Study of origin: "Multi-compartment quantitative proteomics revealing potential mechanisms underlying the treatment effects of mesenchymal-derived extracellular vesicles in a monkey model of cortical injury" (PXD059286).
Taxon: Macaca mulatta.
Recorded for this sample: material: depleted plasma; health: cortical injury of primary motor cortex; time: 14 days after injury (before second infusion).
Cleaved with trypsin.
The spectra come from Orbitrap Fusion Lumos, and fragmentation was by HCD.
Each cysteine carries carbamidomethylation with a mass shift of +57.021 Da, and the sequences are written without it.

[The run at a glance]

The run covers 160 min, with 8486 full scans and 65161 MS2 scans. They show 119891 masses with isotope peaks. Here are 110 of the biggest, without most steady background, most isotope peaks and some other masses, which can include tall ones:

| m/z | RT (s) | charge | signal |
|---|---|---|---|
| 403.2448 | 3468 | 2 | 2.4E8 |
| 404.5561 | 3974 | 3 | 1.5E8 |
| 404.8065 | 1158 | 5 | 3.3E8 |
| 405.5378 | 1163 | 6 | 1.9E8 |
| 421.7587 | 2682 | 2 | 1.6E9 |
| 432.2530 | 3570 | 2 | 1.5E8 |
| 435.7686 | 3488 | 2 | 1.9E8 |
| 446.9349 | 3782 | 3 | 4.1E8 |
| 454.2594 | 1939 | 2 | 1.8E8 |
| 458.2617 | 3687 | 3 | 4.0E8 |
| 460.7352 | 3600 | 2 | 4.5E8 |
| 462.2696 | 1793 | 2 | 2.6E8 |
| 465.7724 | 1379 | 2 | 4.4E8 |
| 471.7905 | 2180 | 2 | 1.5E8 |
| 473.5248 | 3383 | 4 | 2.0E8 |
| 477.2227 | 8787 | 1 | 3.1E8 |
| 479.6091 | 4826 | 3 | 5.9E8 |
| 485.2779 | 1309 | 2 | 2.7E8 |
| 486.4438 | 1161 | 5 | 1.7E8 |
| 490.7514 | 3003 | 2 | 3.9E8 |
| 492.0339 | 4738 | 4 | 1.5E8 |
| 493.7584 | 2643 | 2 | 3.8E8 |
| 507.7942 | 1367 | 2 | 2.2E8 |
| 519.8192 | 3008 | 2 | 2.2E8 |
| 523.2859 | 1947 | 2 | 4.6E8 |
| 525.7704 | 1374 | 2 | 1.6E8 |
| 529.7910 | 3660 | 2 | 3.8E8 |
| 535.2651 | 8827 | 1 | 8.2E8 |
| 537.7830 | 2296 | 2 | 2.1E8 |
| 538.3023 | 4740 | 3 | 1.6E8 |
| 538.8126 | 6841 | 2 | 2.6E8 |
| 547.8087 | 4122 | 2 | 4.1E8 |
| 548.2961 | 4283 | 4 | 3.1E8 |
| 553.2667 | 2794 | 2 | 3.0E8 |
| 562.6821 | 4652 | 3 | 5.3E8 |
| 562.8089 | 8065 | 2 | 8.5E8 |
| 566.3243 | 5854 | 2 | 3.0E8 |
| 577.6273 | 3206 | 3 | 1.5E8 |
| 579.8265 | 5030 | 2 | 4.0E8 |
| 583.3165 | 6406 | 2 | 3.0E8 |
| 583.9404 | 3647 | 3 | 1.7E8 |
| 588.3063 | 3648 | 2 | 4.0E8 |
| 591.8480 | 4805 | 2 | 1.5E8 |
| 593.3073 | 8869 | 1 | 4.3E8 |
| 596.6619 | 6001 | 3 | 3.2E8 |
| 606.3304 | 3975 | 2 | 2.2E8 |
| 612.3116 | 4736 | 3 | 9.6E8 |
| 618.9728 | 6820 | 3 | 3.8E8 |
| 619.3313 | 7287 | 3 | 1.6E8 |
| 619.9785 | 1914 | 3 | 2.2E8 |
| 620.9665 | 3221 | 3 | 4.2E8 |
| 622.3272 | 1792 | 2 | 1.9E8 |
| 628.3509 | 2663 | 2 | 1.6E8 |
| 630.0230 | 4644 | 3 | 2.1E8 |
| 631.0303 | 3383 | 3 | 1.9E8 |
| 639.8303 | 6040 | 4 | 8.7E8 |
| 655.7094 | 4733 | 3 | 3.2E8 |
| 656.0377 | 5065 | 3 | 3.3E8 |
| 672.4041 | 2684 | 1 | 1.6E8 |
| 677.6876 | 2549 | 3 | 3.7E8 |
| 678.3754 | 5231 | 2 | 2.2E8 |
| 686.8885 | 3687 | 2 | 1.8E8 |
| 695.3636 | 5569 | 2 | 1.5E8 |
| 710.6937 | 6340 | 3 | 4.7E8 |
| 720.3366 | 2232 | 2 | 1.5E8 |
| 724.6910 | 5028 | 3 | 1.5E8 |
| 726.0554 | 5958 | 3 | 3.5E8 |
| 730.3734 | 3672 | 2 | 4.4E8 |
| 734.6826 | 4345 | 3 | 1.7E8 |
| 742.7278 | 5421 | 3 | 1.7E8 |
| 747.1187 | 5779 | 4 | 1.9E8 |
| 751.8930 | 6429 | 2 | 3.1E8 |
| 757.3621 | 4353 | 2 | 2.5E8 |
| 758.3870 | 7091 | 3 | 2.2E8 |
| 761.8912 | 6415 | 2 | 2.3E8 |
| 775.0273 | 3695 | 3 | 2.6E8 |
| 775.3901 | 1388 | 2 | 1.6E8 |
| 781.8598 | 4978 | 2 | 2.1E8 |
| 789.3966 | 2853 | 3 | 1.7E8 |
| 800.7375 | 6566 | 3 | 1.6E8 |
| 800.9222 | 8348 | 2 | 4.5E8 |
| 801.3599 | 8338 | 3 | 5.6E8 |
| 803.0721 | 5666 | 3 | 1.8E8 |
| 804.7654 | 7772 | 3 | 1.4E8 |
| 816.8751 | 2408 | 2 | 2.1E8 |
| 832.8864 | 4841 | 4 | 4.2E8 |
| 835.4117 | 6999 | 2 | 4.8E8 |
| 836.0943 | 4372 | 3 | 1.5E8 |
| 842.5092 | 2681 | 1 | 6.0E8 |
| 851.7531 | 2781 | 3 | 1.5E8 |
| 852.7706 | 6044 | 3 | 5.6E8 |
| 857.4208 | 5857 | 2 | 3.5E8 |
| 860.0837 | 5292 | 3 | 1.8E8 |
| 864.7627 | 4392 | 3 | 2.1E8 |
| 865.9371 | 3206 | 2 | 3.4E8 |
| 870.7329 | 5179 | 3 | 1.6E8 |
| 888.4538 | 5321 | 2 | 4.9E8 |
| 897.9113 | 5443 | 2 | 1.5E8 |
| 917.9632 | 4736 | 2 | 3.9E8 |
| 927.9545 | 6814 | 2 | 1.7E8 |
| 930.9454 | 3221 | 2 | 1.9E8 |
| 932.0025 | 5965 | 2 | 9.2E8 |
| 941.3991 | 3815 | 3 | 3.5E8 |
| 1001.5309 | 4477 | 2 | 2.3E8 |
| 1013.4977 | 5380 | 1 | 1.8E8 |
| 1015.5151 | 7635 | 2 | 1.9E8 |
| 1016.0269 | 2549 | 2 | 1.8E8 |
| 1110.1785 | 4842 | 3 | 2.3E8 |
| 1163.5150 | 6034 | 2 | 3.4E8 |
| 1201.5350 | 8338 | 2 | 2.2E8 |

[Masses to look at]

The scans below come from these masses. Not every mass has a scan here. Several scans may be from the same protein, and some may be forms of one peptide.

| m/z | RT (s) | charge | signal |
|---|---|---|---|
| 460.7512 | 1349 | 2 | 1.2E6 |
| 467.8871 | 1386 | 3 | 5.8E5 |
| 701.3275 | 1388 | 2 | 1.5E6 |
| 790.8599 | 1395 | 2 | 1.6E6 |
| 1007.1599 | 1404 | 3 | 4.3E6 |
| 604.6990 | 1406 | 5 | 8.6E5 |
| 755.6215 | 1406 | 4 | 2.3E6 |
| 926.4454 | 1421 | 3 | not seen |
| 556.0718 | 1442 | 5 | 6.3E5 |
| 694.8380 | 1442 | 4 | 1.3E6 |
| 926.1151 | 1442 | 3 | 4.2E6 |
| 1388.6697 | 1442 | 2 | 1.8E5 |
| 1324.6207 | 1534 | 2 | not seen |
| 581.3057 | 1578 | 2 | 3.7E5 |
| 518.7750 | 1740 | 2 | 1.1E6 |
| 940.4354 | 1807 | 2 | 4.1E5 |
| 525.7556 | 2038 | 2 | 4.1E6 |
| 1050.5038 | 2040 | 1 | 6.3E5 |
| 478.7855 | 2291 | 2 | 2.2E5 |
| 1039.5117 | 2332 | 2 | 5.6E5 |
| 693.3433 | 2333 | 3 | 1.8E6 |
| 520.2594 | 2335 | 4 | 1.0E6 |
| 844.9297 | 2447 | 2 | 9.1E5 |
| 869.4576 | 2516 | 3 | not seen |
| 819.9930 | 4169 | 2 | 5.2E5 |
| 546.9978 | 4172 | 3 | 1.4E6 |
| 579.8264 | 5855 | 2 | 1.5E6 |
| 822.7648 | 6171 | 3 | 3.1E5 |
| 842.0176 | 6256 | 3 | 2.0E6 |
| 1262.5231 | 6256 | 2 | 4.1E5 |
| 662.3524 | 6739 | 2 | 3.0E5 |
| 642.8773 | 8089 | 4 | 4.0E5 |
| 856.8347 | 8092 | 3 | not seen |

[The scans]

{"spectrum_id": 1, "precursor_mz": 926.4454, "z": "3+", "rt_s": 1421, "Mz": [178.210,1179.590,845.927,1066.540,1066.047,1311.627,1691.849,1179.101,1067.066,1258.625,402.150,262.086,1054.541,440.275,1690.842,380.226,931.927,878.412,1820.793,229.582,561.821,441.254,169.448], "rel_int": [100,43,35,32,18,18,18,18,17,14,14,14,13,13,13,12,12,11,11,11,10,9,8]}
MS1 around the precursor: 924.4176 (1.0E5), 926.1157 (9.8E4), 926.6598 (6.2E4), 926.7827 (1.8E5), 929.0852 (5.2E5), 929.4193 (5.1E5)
Likeliest peptide: TCSAPEPSQ(+0.98)KPPGKPCPGPAYEHRK - 70%; alternatively TCSAPEPSQKPPGKPCPGPAYEHRK picked at isotope +1 - 10%
The extra dalton could be deamidation or an isotope peak.
Fragment ions (best match):
ion	m/z
y3	440.275
y9	1054.541
y11	1311.627
y15	1690.842
y15^2	845.927
y19^2	1066.540
y21^2	1179.590
y23^2	1258.625
b2	262.086
b4-H2O	402.150
y15 iso1	1691.849

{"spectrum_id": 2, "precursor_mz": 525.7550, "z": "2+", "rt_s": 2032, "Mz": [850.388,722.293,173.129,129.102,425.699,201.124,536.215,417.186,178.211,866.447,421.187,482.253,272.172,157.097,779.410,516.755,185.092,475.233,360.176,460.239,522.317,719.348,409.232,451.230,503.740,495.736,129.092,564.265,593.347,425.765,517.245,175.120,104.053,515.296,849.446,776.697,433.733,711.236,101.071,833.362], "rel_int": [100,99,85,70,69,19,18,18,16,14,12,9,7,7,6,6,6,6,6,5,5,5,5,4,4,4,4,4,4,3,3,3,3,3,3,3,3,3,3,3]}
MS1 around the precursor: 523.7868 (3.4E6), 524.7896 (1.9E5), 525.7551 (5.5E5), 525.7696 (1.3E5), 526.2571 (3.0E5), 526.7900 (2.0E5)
Likeliest peptide: TVKWDRDM - 99%
Fragment ions:
ion	m/z
y3	421.187
y4	536.215
y5	722.293
y6	850.388
y6^2	425.699
y7^2	475.233
b2	201.124
b4	515.296
b7^2	451.230
y6-NH3	833.362
y6-NH3^2	417.186
a2	173.129
p-H2O^2	516.755
p-NH3^2	517.245
imm(M)	104.053

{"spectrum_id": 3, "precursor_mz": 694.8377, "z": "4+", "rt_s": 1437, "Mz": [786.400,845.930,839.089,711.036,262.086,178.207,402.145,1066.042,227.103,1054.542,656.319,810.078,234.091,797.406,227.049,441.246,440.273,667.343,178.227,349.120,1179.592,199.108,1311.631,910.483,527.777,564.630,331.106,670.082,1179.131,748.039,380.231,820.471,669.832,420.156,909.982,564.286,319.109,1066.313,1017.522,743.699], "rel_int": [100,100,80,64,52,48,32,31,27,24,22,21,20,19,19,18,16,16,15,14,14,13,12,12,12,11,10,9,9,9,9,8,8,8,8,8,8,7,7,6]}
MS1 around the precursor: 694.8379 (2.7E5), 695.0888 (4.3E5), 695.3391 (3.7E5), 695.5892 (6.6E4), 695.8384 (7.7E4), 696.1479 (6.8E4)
Likeliest peptide: TCSAPEPSQKPPGKPCPGPAYEHRK - 90%
Fragment ions:
ion	m/z
y3	440.273
y9	1054.542
y9^2	527.777
y11	1311.631
y11^2	656.319
y14^2	797.406
y15^2	845.930
y15^3	564.286
y16^2	909.982
y18^2	1017.522
y19^2	1066.042
y19^3	711.036
y21^3	786.400
y22^3	810.078
y23^3	839.089
b2	262.086
b3	349.120
b4	420.156
b3-H2O	331.106
b4-H2O	402.145
a2	234.091
int(PE-CO)	199.108
int(PE)	227.103
int(CSA)	319.109
int(KPPG)	380.231
int(PSQK)	441.246
int(PEPSQK)	667.343
y16^2 iso1	910.483

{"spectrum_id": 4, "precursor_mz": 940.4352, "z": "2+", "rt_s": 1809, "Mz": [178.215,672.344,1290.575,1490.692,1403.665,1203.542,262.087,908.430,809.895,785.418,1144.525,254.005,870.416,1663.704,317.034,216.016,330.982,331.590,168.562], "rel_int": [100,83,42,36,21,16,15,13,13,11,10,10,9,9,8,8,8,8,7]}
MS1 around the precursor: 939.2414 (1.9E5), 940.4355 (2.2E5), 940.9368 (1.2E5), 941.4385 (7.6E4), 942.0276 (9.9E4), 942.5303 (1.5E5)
Likeliest peptide: NM(+15.99)KSISCEEIPGQQSR - 90%
Fragment ions:
ion	m/z
y6	672.344
y7	785.418
y10	1203.542
y11	1290.575
y12	1403.665
y13	1490.692
y14^2	809.895
b2	262.087
b10-CH4SO	1144.525

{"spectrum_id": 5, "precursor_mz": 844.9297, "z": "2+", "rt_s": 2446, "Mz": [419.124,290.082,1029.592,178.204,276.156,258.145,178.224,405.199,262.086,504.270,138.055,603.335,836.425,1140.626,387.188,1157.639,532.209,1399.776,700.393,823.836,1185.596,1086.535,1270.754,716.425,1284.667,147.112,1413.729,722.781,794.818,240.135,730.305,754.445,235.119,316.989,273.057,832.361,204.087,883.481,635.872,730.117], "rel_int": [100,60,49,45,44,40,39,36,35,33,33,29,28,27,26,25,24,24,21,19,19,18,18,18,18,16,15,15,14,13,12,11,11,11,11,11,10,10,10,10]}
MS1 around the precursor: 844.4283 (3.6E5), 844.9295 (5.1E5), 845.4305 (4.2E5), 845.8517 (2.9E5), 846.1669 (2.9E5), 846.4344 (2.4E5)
Likeliest peptide: CEELQGQKLVVEEK - 99%
Fragment ions:
ion	m/z
y1	147.112
y2	276.156
y3	405.199
y4	504.270
y5	603.335
y6	716.425
y9	1029.592
y10	1157.639
y11	1270.754
y11^2	635.872
y12	1399.776
y12^2	700.393
b2	290.082
b3	419.124
b4	532.209
b9	1086.535
b10	1185.596
b11	1284.667
b12	1413.729
y2-H2O	258.145
y3-H2O	387.188
y10-NH3	1140.626
a2	262.086
p-NH3^2	836.425

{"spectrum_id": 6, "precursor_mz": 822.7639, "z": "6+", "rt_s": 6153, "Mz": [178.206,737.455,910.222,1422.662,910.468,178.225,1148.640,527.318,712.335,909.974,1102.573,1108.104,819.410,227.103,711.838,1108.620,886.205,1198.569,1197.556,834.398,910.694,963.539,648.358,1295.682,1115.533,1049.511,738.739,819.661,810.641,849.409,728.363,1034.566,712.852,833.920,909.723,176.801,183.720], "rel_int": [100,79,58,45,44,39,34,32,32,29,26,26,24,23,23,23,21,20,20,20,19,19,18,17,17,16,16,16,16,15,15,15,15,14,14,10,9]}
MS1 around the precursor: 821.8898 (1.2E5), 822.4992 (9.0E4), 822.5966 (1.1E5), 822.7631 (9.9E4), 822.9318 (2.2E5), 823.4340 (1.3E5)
Likeliest peptide: not identified

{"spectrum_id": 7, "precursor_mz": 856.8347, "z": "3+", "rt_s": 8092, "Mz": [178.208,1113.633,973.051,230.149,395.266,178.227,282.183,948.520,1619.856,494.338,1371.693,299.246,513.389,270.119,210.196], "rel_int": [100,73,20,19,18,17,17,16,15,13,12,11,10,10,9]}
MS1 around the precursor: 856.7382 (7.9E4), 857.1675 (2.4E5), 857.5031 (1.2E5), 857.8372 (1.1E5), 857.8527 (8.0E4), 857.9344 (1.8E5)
Likeliest peptide: ITKPALLVLNQETAKVIQSAFQR - 60%
Fragment ions:
ion	m/z
y8	948.520
y14	1619.856
y17^2	973.051
y20^2	1113.633
int(PAL)	282.183
int(PALL)	395.266

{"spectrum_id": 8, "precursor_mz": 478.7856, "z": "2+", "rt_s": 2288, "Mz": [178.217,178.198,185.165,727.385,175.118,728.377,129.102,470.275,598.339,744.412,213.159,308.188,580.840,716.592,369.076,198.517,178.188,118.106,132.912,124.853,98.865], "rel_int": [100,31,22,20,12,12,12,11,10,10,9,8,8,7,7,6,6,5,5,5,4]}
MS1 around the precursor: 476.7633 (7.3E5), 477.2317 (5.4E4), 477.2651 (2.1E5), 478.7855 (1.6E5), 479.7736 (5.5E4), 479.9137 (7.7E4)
Likeliest peptide: VLRNDLAR - 55%
Fragment ions:
ion	m/z
y1	175.118
y6	744.412
b2	213.159
b5	598.339
y6-NH3	727.385
a2	185.165
p-NH3^2	470.275

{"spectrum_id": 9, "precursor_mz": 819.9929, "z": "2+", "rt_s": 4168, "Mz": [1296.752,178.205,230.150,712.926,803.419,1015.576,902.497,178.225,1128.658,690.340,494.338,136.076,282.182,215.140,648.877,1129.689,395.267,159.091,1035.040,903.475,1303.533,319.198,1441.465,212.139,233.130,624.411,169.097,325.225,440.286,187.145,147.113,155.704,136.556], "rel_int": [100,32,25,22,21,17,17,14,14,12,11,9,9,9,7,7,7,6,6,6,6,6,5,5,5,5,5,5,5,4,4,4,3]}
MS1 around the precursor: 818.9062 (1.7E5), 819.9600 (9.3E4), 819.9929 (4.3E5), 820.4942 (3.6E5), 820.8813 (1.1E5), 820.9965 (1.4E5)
Likeliest peptide: ITKPALLVLNQETAK - 99%
Fragment ions:
ion	m/z
y1	147.113
y3	319.198
y6	690.340
y7	803.419
y8	902.497
y9	1015.576
y10	1128.658
y12	1296.752
y12^2	648.877
y13^2	712.926
b2	215.140
b4	440.286
b6	624.411
b3-H2O	325.225
a2	187.145
int(PA)	169.097
int(TK-H2O)	212.139
int(TK)	230.150
int(PAL)	282.182
int(PALL)	395.267

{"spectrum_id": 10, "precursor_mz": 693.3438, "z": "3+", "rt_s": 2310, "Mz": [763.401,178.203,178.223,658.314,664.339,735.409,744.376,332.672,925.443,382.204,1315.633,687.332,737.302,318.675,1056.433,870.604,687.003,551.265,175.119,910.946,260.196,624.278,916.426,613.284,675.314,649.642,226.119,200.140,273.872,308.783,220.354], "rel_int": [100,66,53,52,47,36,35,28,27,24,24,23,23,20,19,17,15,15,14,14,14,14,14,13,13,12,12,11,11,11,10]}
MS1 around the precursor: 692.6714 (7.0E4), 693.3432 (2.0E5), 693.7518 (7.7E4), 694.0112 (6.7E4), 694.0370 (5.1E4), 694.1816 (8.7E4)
Likeliest peptide: RPCLHVPACKDPEEEKL - 90%
Fragment ions:
ion	m/z
y2	260.196
y6	744.376
y11	1315.633
y11^2	658.314
b5	664.339
b5^2	332.672
b6	763.401
b6^2	382.204
a6	735.409
p-H2O^3	687.332
int(PEEEK)	613.284

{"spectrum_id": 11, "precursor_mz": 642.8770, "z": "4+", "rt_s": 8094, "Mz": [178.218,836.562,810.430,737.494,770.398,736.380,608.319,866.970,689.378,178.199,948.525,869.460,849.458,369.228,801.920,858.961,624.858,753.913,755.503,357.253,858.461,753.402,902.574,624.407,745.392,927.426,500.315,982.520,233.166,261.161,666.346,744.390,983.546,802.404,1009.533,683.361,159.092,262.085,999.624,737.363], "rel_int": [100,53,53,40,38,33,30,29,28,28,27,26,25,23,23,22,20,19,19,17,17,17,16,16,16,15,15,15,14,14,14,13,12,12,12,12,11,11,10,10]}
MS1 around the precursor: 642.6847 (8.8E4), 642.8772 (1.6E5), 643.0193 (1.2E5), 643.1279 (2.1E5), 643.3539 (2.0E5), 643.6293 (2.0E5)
Likeliest peptide: ITKPALLVLNQETAKVIQSAFQR - 99%
Fragment ions:
ion	m/z
y5	608.319
y6	736.380
y7	849.458
y8	948.525
y11^2	624.858
y12^2	689.378
y13^2	753.402
y14^2	810.430
y15^2	866.970
b6	624.407
b7	737.494
b8	836.562
y14-NH3^2	801.920
y15-NH3^2	858.461
y15-NH3^2 iso1	858.961
Probably co-isolated: FLATTPNSLLVSWQPPR/3 at m/z 643.02, with b2 261.161, y3 369.228, y5 683.361, b7 745.392, y6 770.398, y7 869.460

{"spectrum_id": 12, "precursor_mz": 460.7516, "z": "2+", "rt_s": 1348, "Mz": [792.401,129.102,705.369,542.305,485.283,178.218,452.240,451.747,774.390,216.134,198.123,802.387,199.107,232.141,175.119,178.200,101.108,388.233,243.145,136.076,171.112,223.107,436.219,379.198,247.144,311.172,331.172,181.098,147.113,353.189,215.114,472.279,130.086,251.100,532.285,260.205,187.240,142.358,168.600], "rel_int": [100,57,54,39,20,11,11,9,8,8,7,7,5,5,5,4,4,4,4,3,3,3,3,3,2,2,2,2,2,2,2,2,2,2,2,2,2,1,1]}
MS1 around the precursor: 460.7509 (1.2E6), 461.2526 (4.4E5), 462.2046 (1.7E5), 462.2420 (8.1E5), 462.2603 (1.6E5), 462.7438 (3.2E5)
Likeliest peptide: KSYGPGVGR - 99%
Fragment ions:
ion	m/z
y1	175.119
y2	232.141
y4	388.233
y5	485.283
y5^2	243.145
y6	542.305
y7	705.369
y7^2	353.189
y8	792.401
b2	216.134
b3	379.198
b4	436.219
y2-NH3	215.114
y8-H2O	774.390
b2-H2O	198.123
b2-NH3	199.107
a1	101.108
p-H2O^2	451.747
p-NH3^2	452.240
int(GPGV)	311.172
imm(Y)	136.076

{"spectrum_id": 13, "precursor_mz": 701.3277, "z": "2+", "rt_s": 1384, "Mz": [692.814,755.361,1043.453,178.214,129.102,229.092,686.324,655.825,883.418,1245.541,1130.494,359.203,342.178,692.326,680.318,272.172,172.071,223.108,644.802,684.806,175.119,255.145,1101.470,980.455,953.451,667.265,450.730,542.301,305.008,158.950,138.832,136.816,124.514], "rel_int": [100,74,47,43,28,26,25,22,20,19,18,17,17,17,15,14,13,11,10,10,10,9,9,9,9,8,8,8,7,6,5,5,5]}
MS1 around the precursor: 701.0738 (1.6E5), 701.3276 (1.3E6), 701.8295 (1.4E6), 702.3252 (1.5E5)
Likeliest peptide: NGGLCQPCRSPR - 99%
Fragment ions:
ion	m/z
y1	175.119
y2	272.172
y3	359.203
y7^2	450.730
b2	172.071
b3	229.092
b4	342.178
b9	1043.453
b10	1130.494
y2-NH3	255.145
y6-NH3	755.361
y7-NH3	883.418
p-H2O^2	692.326
p-NH3^2	692.814

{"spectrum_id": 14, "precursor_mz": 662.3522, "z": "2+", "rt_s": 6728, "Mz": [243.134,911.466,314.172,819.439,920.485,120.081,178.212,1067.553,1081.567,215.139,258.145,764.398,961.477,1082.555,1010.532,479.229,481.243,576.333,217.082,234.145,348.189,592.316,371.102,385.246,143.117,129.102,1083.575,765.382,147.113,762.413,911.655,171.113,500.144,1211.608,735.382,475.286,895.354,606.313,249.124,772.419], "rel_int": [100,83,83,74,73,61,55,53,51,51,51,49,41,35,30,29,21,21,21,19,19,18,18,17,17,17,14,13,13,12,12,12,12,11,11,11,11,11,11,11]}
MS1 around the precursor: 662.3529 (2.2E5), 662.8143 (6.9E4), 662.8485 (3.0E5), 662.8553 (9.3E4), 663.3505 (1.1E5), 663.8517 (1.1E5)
Likeliest peptide: LEAVFTALMNSK - 99%
Fragment ions:
ion	m/z
y1	147.113
y2	234.145
y3	348.189
y4	479.229
y5	592.316
y7	764.398
y8	911.466
y9	1010.532
y10	1081.567
b2	243.134
b3	314.172
y1-H2O	129.102
a2	215.139
int(AV-CO)	143.117
int(AV)	171.113
int(FT)	249.124
imm(F)	120.081

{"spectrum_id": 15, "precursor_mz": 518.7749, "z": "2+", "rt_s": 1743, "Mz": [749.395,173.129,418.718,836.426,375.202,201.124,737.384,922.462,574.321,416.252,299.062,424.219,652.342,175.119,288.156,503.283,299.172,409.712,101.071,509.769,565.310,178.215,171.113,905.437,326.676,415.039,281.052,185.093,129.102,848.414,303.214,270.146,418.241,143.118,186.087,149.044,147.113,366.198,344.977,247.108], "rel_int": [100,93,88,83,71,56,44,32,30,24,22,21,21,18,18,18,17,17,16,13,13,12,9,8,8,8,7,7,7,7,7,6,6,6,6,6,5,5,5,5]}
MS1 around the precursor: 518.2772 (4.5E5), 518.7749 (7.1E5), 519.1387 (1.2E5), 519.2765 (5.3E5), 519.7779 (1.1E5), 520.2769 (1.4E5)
Likeliest peptide: SLSPSFKDR - 99%
Fragment ions:
ion	m/z
y1	175.119
y3	418.241
y4	565.310
y5	652.342
y5^2	326.676
y6	749.395
y6^2	375.202
y7	836.426
y7^2	418.718
b2	201.124
b3	288.156
y6-H2O^2	366.198
y7-H2O^2	409.712
b3-H2O	270.146
a2	173.129
p-H2O^2	509.769
int(SP)	185.093

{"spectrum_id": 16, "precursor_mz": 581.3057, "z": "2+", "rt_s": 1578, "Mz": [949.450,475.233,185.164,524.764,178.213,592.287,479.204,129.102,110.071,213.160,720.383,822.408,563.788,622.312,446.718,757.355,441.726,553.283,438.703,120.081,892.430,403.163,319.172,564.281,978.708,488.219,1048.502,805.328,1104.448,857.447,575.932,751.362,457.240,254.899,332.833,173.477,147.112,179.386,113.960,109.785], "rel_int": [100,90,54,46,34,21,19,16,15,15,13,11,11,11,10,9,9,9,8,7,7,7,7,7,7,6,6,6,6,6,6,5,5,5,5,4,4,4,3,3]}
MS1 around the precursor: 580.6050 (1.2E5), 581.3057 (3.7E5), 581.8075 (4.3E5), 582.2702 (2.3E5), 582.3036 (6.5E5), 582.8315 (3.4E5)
Likeliest peptide: LVGGDKLCSGR - 99%
Fragment ions:
ion	m/z
y3	319.172
y4	479.204
y5	592.287
y6	720.383
y8	892.430
y8^2	446.718
y9	949.450
y9^2	475.233
y10^2	524.764
b2	213.160
a2	185.164

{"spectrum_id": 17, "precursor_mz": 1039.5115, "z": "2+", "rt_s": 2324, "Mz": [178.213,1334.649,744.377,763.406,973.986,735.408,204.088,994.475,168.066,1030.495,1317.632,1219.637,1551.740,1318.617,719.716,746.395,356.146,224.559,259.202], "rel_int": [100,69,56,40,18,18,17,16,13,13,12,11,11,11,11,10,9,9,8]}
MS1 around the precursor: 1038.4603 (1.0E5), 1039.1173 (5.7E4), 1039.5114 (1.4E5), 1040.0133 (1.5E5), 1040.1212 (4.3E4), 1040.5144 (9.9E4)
Likeliest peptide: RPCLHVPACKDPEEEKL - 90%
Fragment ions:
ion	m/z
y6	744.377
y13	1551.740
b6	763.406
b10	1219.637
b11	1334.649
b11-NH3	1317.632
a6	735.408
p-H2O^2	1030.495
int(PEE)	356.146

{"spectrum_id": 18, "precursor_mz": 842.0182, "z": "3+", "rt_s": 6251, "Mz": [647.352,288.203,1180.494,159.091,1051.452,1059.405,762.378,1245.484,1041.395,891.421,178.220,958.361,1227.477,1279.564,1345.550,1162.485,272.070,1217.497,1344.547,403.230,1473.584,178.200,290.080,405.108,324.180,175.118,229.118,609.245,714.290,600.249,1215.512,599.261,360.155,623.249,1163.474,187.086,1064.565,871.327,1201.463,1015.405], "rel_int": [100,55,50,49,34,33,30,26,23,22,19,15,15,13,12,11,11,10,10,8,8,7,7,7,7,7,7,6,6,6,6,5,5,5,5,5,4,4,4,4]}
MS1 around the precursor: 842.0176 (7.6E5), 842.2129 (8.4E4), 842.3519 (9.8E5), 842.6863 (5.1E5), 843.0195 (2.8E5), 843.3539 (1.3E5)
Likeliest peptide: STCIHDEDTWVECEDPFDLR - 99%
Fragment ions:
ion	m/z
y1	175.118
y2	288.203
y3	403.230
y5	647.352
y5^2	324.180
y6	762.378
y7	891.421
y8	1051.452
y9	1180.494
y10	1279.564
b5	599.261
b6	714.290
b8	958.361
b9	1059.405
b10	1245.484
b10^2	623.249
b11	1344.547
b12	1473.584
y9-H2O	1162.485
y9-NH3	1163.474
b9-H2O	1041.395
b10-H2O	1227.477
a10	1217.497
int(VE)	229.118
int(EC-H2O)	272.070
int(EC)	290.080
int(DPF)	360.155
int(CED)	405.108
imm(W)	159.091
b11 iso1	1345.550

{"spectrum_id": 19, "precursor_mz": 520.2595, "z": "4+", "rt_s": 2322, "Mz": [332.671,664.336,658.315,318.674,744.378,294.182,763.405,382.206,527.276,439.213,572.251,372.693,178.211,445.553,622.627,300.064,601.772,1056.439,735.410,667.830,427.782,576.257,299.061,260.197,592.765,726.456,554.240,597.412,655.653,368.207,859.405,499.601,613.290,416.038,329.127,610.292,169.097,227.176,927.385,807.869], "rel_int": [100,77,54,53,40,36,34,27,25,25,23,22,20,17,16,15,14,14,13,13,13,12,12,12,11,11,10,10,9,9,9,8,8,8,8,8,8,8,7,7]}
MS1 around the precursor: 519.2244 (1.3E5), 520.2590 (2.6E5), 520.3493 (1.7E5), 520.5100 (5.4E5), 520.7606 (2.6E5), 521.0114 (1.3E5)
The same neutral mass as scan 10, at another charge and at about the same time. Shared peaks include scan 10's b5, b5^2, b6, b6^2, y2, y6 and y11^2.
Likeliest peptide: RPCLHVPACKDPEEEKL - 90%
Fragment ions:
ion	m/z
y2	260.197
y6	744.378
y6^2	372.693
y7	859.405
y11^2	658.315
y11^3	439.213
b4	527.276
b5	664.336
b5^2	332.671
b6	763.405
b6^2	382.206
b11^2	667.830
b11^3	445.553
a6	735.410
int(PA)	169.097
int(PAC)	329.127
int(PACKD)	572.251

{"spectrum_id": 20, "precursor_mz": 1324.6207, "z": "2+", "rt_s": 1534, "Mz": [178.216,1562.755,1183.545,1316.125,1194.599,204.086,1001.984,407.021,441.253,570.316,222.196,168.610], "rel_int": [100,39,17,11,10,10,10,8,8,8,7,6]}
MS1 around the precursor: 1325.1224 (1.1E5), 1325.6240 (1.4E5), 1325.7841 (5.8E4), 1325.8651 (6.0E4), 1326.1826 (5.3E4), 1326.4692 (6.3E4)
Likeliest peptide: TCSAPEPSQKPPGKPCPGPAYEHR - 60%
Fragment ions:
ion	m/z
y18^2	1001.984
b11	1183.545
b15	1562.755
p-NH3^2	1316.125

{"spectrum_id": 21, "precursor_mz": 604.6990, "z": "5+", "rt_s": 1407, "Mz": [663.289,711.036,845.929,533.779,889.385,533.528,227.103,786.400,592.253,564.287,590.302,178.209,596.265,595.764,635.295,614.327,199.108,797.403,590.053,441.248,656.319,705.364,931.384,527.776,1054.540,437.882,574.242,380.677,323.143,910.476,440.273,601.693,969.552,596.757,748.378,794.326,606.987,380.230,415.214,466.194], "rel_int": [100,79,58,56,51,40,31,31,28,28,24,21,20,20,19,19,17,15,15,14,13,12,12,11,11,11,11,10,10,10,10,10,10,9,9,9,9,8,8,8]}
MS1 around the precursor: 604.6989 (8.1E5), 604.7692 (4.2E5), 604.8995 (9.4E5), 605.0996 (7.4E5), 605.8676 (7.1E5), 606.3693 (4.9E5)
Against scan 3, the neutral mass is about 243.14 Da heavier. Shared peaks include scan 3's y9, y9^2, y11^2, y14^2, y15^2, y15^3, y19^3 and y21^3. Moved by the same mass: that scan's b3 to 592.253 (b5 here), b4 to 663.289 (b6 here).
Likeliest peptide: SRTCSAPEPSQKPPGKPCPGPAYEHRK - 90%
Fragment ions:
ion	m/z
y3	440.273
y9	1054.540
y9^2	527.776
y11^2	656.319
y11^3	437.882
y14^2	797.403
y15^2	845.929
y15^3	564.287
y16^3	606.987
y19^3	711.036
y21^3	786.400
b5	592.253
b6	663.289
b7^2	380.677
b8	889.385
b5-H2O	574.242
b6-H2O^2	323.143
a6	635.295
int(PE-CO)	199.108
int(PE)	227.103
int(KPPG)	380.230
int(PSQK)	441.248

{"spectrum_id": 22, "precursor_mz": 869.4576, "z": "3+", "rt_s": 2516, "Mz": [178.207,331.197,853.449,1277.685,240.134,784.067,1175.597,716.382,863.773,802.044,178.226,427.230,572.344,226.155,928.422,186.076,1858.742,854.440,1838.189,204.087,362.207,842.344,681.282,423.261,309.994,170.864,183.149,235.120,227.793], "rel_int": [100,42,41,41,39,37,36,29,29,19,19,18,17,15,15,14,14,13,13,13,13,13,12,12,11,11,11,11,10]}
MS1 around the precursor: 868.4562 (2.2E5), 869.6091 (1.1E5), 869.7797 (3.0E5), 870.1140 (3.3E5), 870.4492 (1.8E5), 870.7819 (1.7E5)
Likeliest peptide: unidentified

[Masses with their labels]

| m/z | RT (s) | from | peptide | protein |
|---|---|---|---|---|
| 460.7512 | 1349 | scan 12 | KSYGPGVGR | CD5L |
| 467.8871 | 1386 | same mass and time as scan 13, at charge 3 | NGGLCQPCRSPR | CFP |
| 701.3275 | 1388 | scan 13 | NGGLCQPCRSPR | CFP |
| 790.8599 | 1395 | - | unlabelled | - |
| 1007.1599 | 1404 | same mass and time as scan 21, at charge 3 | SRTCSAPEPSQKPPGKPCPGPAYEHRK | CFP |
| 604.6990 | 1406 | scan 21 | SRTCSAPEPSQKPPGKPCPGPAYEHRK | CFP |
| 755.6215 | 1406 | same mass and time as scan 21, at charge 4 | SRTCSAPEPSQKPPGKPCPGPAYEHRK | CFP |
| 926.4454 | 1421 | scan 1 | TCSAPEPSQ(+0.98)KPPGKPCPGPAYEHRK (uncertain) | CFP, if the peptide is right |
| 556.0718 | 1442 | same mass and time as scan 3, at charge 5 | TCSAPEPSQKPPGKPCPGPAYEHRK | CFP |
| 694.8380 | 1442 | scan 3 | TCSAPEPSQKPPGKPCPGPAYEHRK | CFP |
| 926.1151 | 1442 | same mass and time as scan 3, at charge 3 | TCSAPEPSQKPPGKPCPGPAYEHRK | CFP |
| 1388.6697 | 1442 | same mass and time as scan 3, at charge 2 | TCSAPEPSQKPPGKPCPGPAYEHRK | CFP |
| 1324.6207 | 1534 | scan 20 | TCSAPEPSQKPPGKPCPGPAYEHR (uncertain) | CFP, if the peptide is right |
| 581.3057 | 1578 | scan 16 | LVGGDKLCSGR | CD5L |
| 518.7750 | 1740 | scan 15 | SLSPSFKDR | CD5L |
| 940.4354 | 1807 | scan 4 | NM(+15.99)KSISCEEIPGQQSR | CFP |
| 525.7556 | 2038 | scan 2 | TVKWDRDM | B2M |
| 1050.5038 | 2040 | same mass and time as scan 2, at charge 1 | TVKWDRDM | B2M |
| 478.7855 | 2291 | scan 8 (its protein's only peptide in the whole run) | VLRNDLAR (uncertain) | CHMP4A, if the peptide is right (rests on one peptide) |
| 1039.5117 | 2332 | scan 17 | RPCLHVPACKDPEEEKL | CFP |
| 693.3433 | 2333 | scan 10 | RPCLHVPACKDPEEEKL | CFP |
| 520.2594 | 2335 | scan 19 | RPCLHVPACKDPEEEKL | CFP |
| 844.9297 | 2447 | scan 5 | CEELQGQKLVVEEK | CFP |
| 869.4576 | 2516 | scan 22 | unlabelled | - |
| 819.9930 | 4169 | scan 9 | ITKPALLVLNQETAK | CETP |
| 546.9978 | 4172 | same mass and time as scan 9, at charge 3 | ITKPALLVLNQETAK | CETP |
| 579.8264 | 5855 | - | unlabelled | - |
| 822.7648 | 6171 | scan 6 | unlabelled | - |
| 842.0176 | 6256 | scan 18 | STCIHDEDTWVECEDPFDLR | CD5L |
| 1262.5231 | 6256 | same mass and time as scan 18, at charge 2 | STCIHDEDTWVECEDPFDLR | CD5L |
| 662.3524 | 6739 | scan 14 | LEAVFTALMNSK | CETP |
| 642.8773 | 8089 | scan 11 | ITKPALLVLNQETAKVIQSAFQR | CETP |
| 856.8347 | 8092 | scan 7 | ITKPALLVLNQETAKVIQSAFQR (uncertain) | CETP, if the peptide is right |

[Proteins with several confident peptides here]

- Scans 3, 4, 5, 10, 13, 17, 19 and 21: 6 peptides of Properdin (CFP, F7CGG5). These scans cover residues 68-79, 221-247, 331-346 and 439-469 of its 469 residues. Scans 1 and 20 may belong here too.
- Scans 9, 11 and 14: 3 peptides of Cholesteryl ester transfer protein (CETP, F6WSG1). These scans cover residues 39-61 and 449-460 of its 500 residues. Scan 7 may belong here too.
- Scans 12, 15, 16 and 18: 4 peptides of CD5 molecule like (CD5L, A0A5F8AC66). These scans cover residues 226-256 and 290-307 of its 361 residues.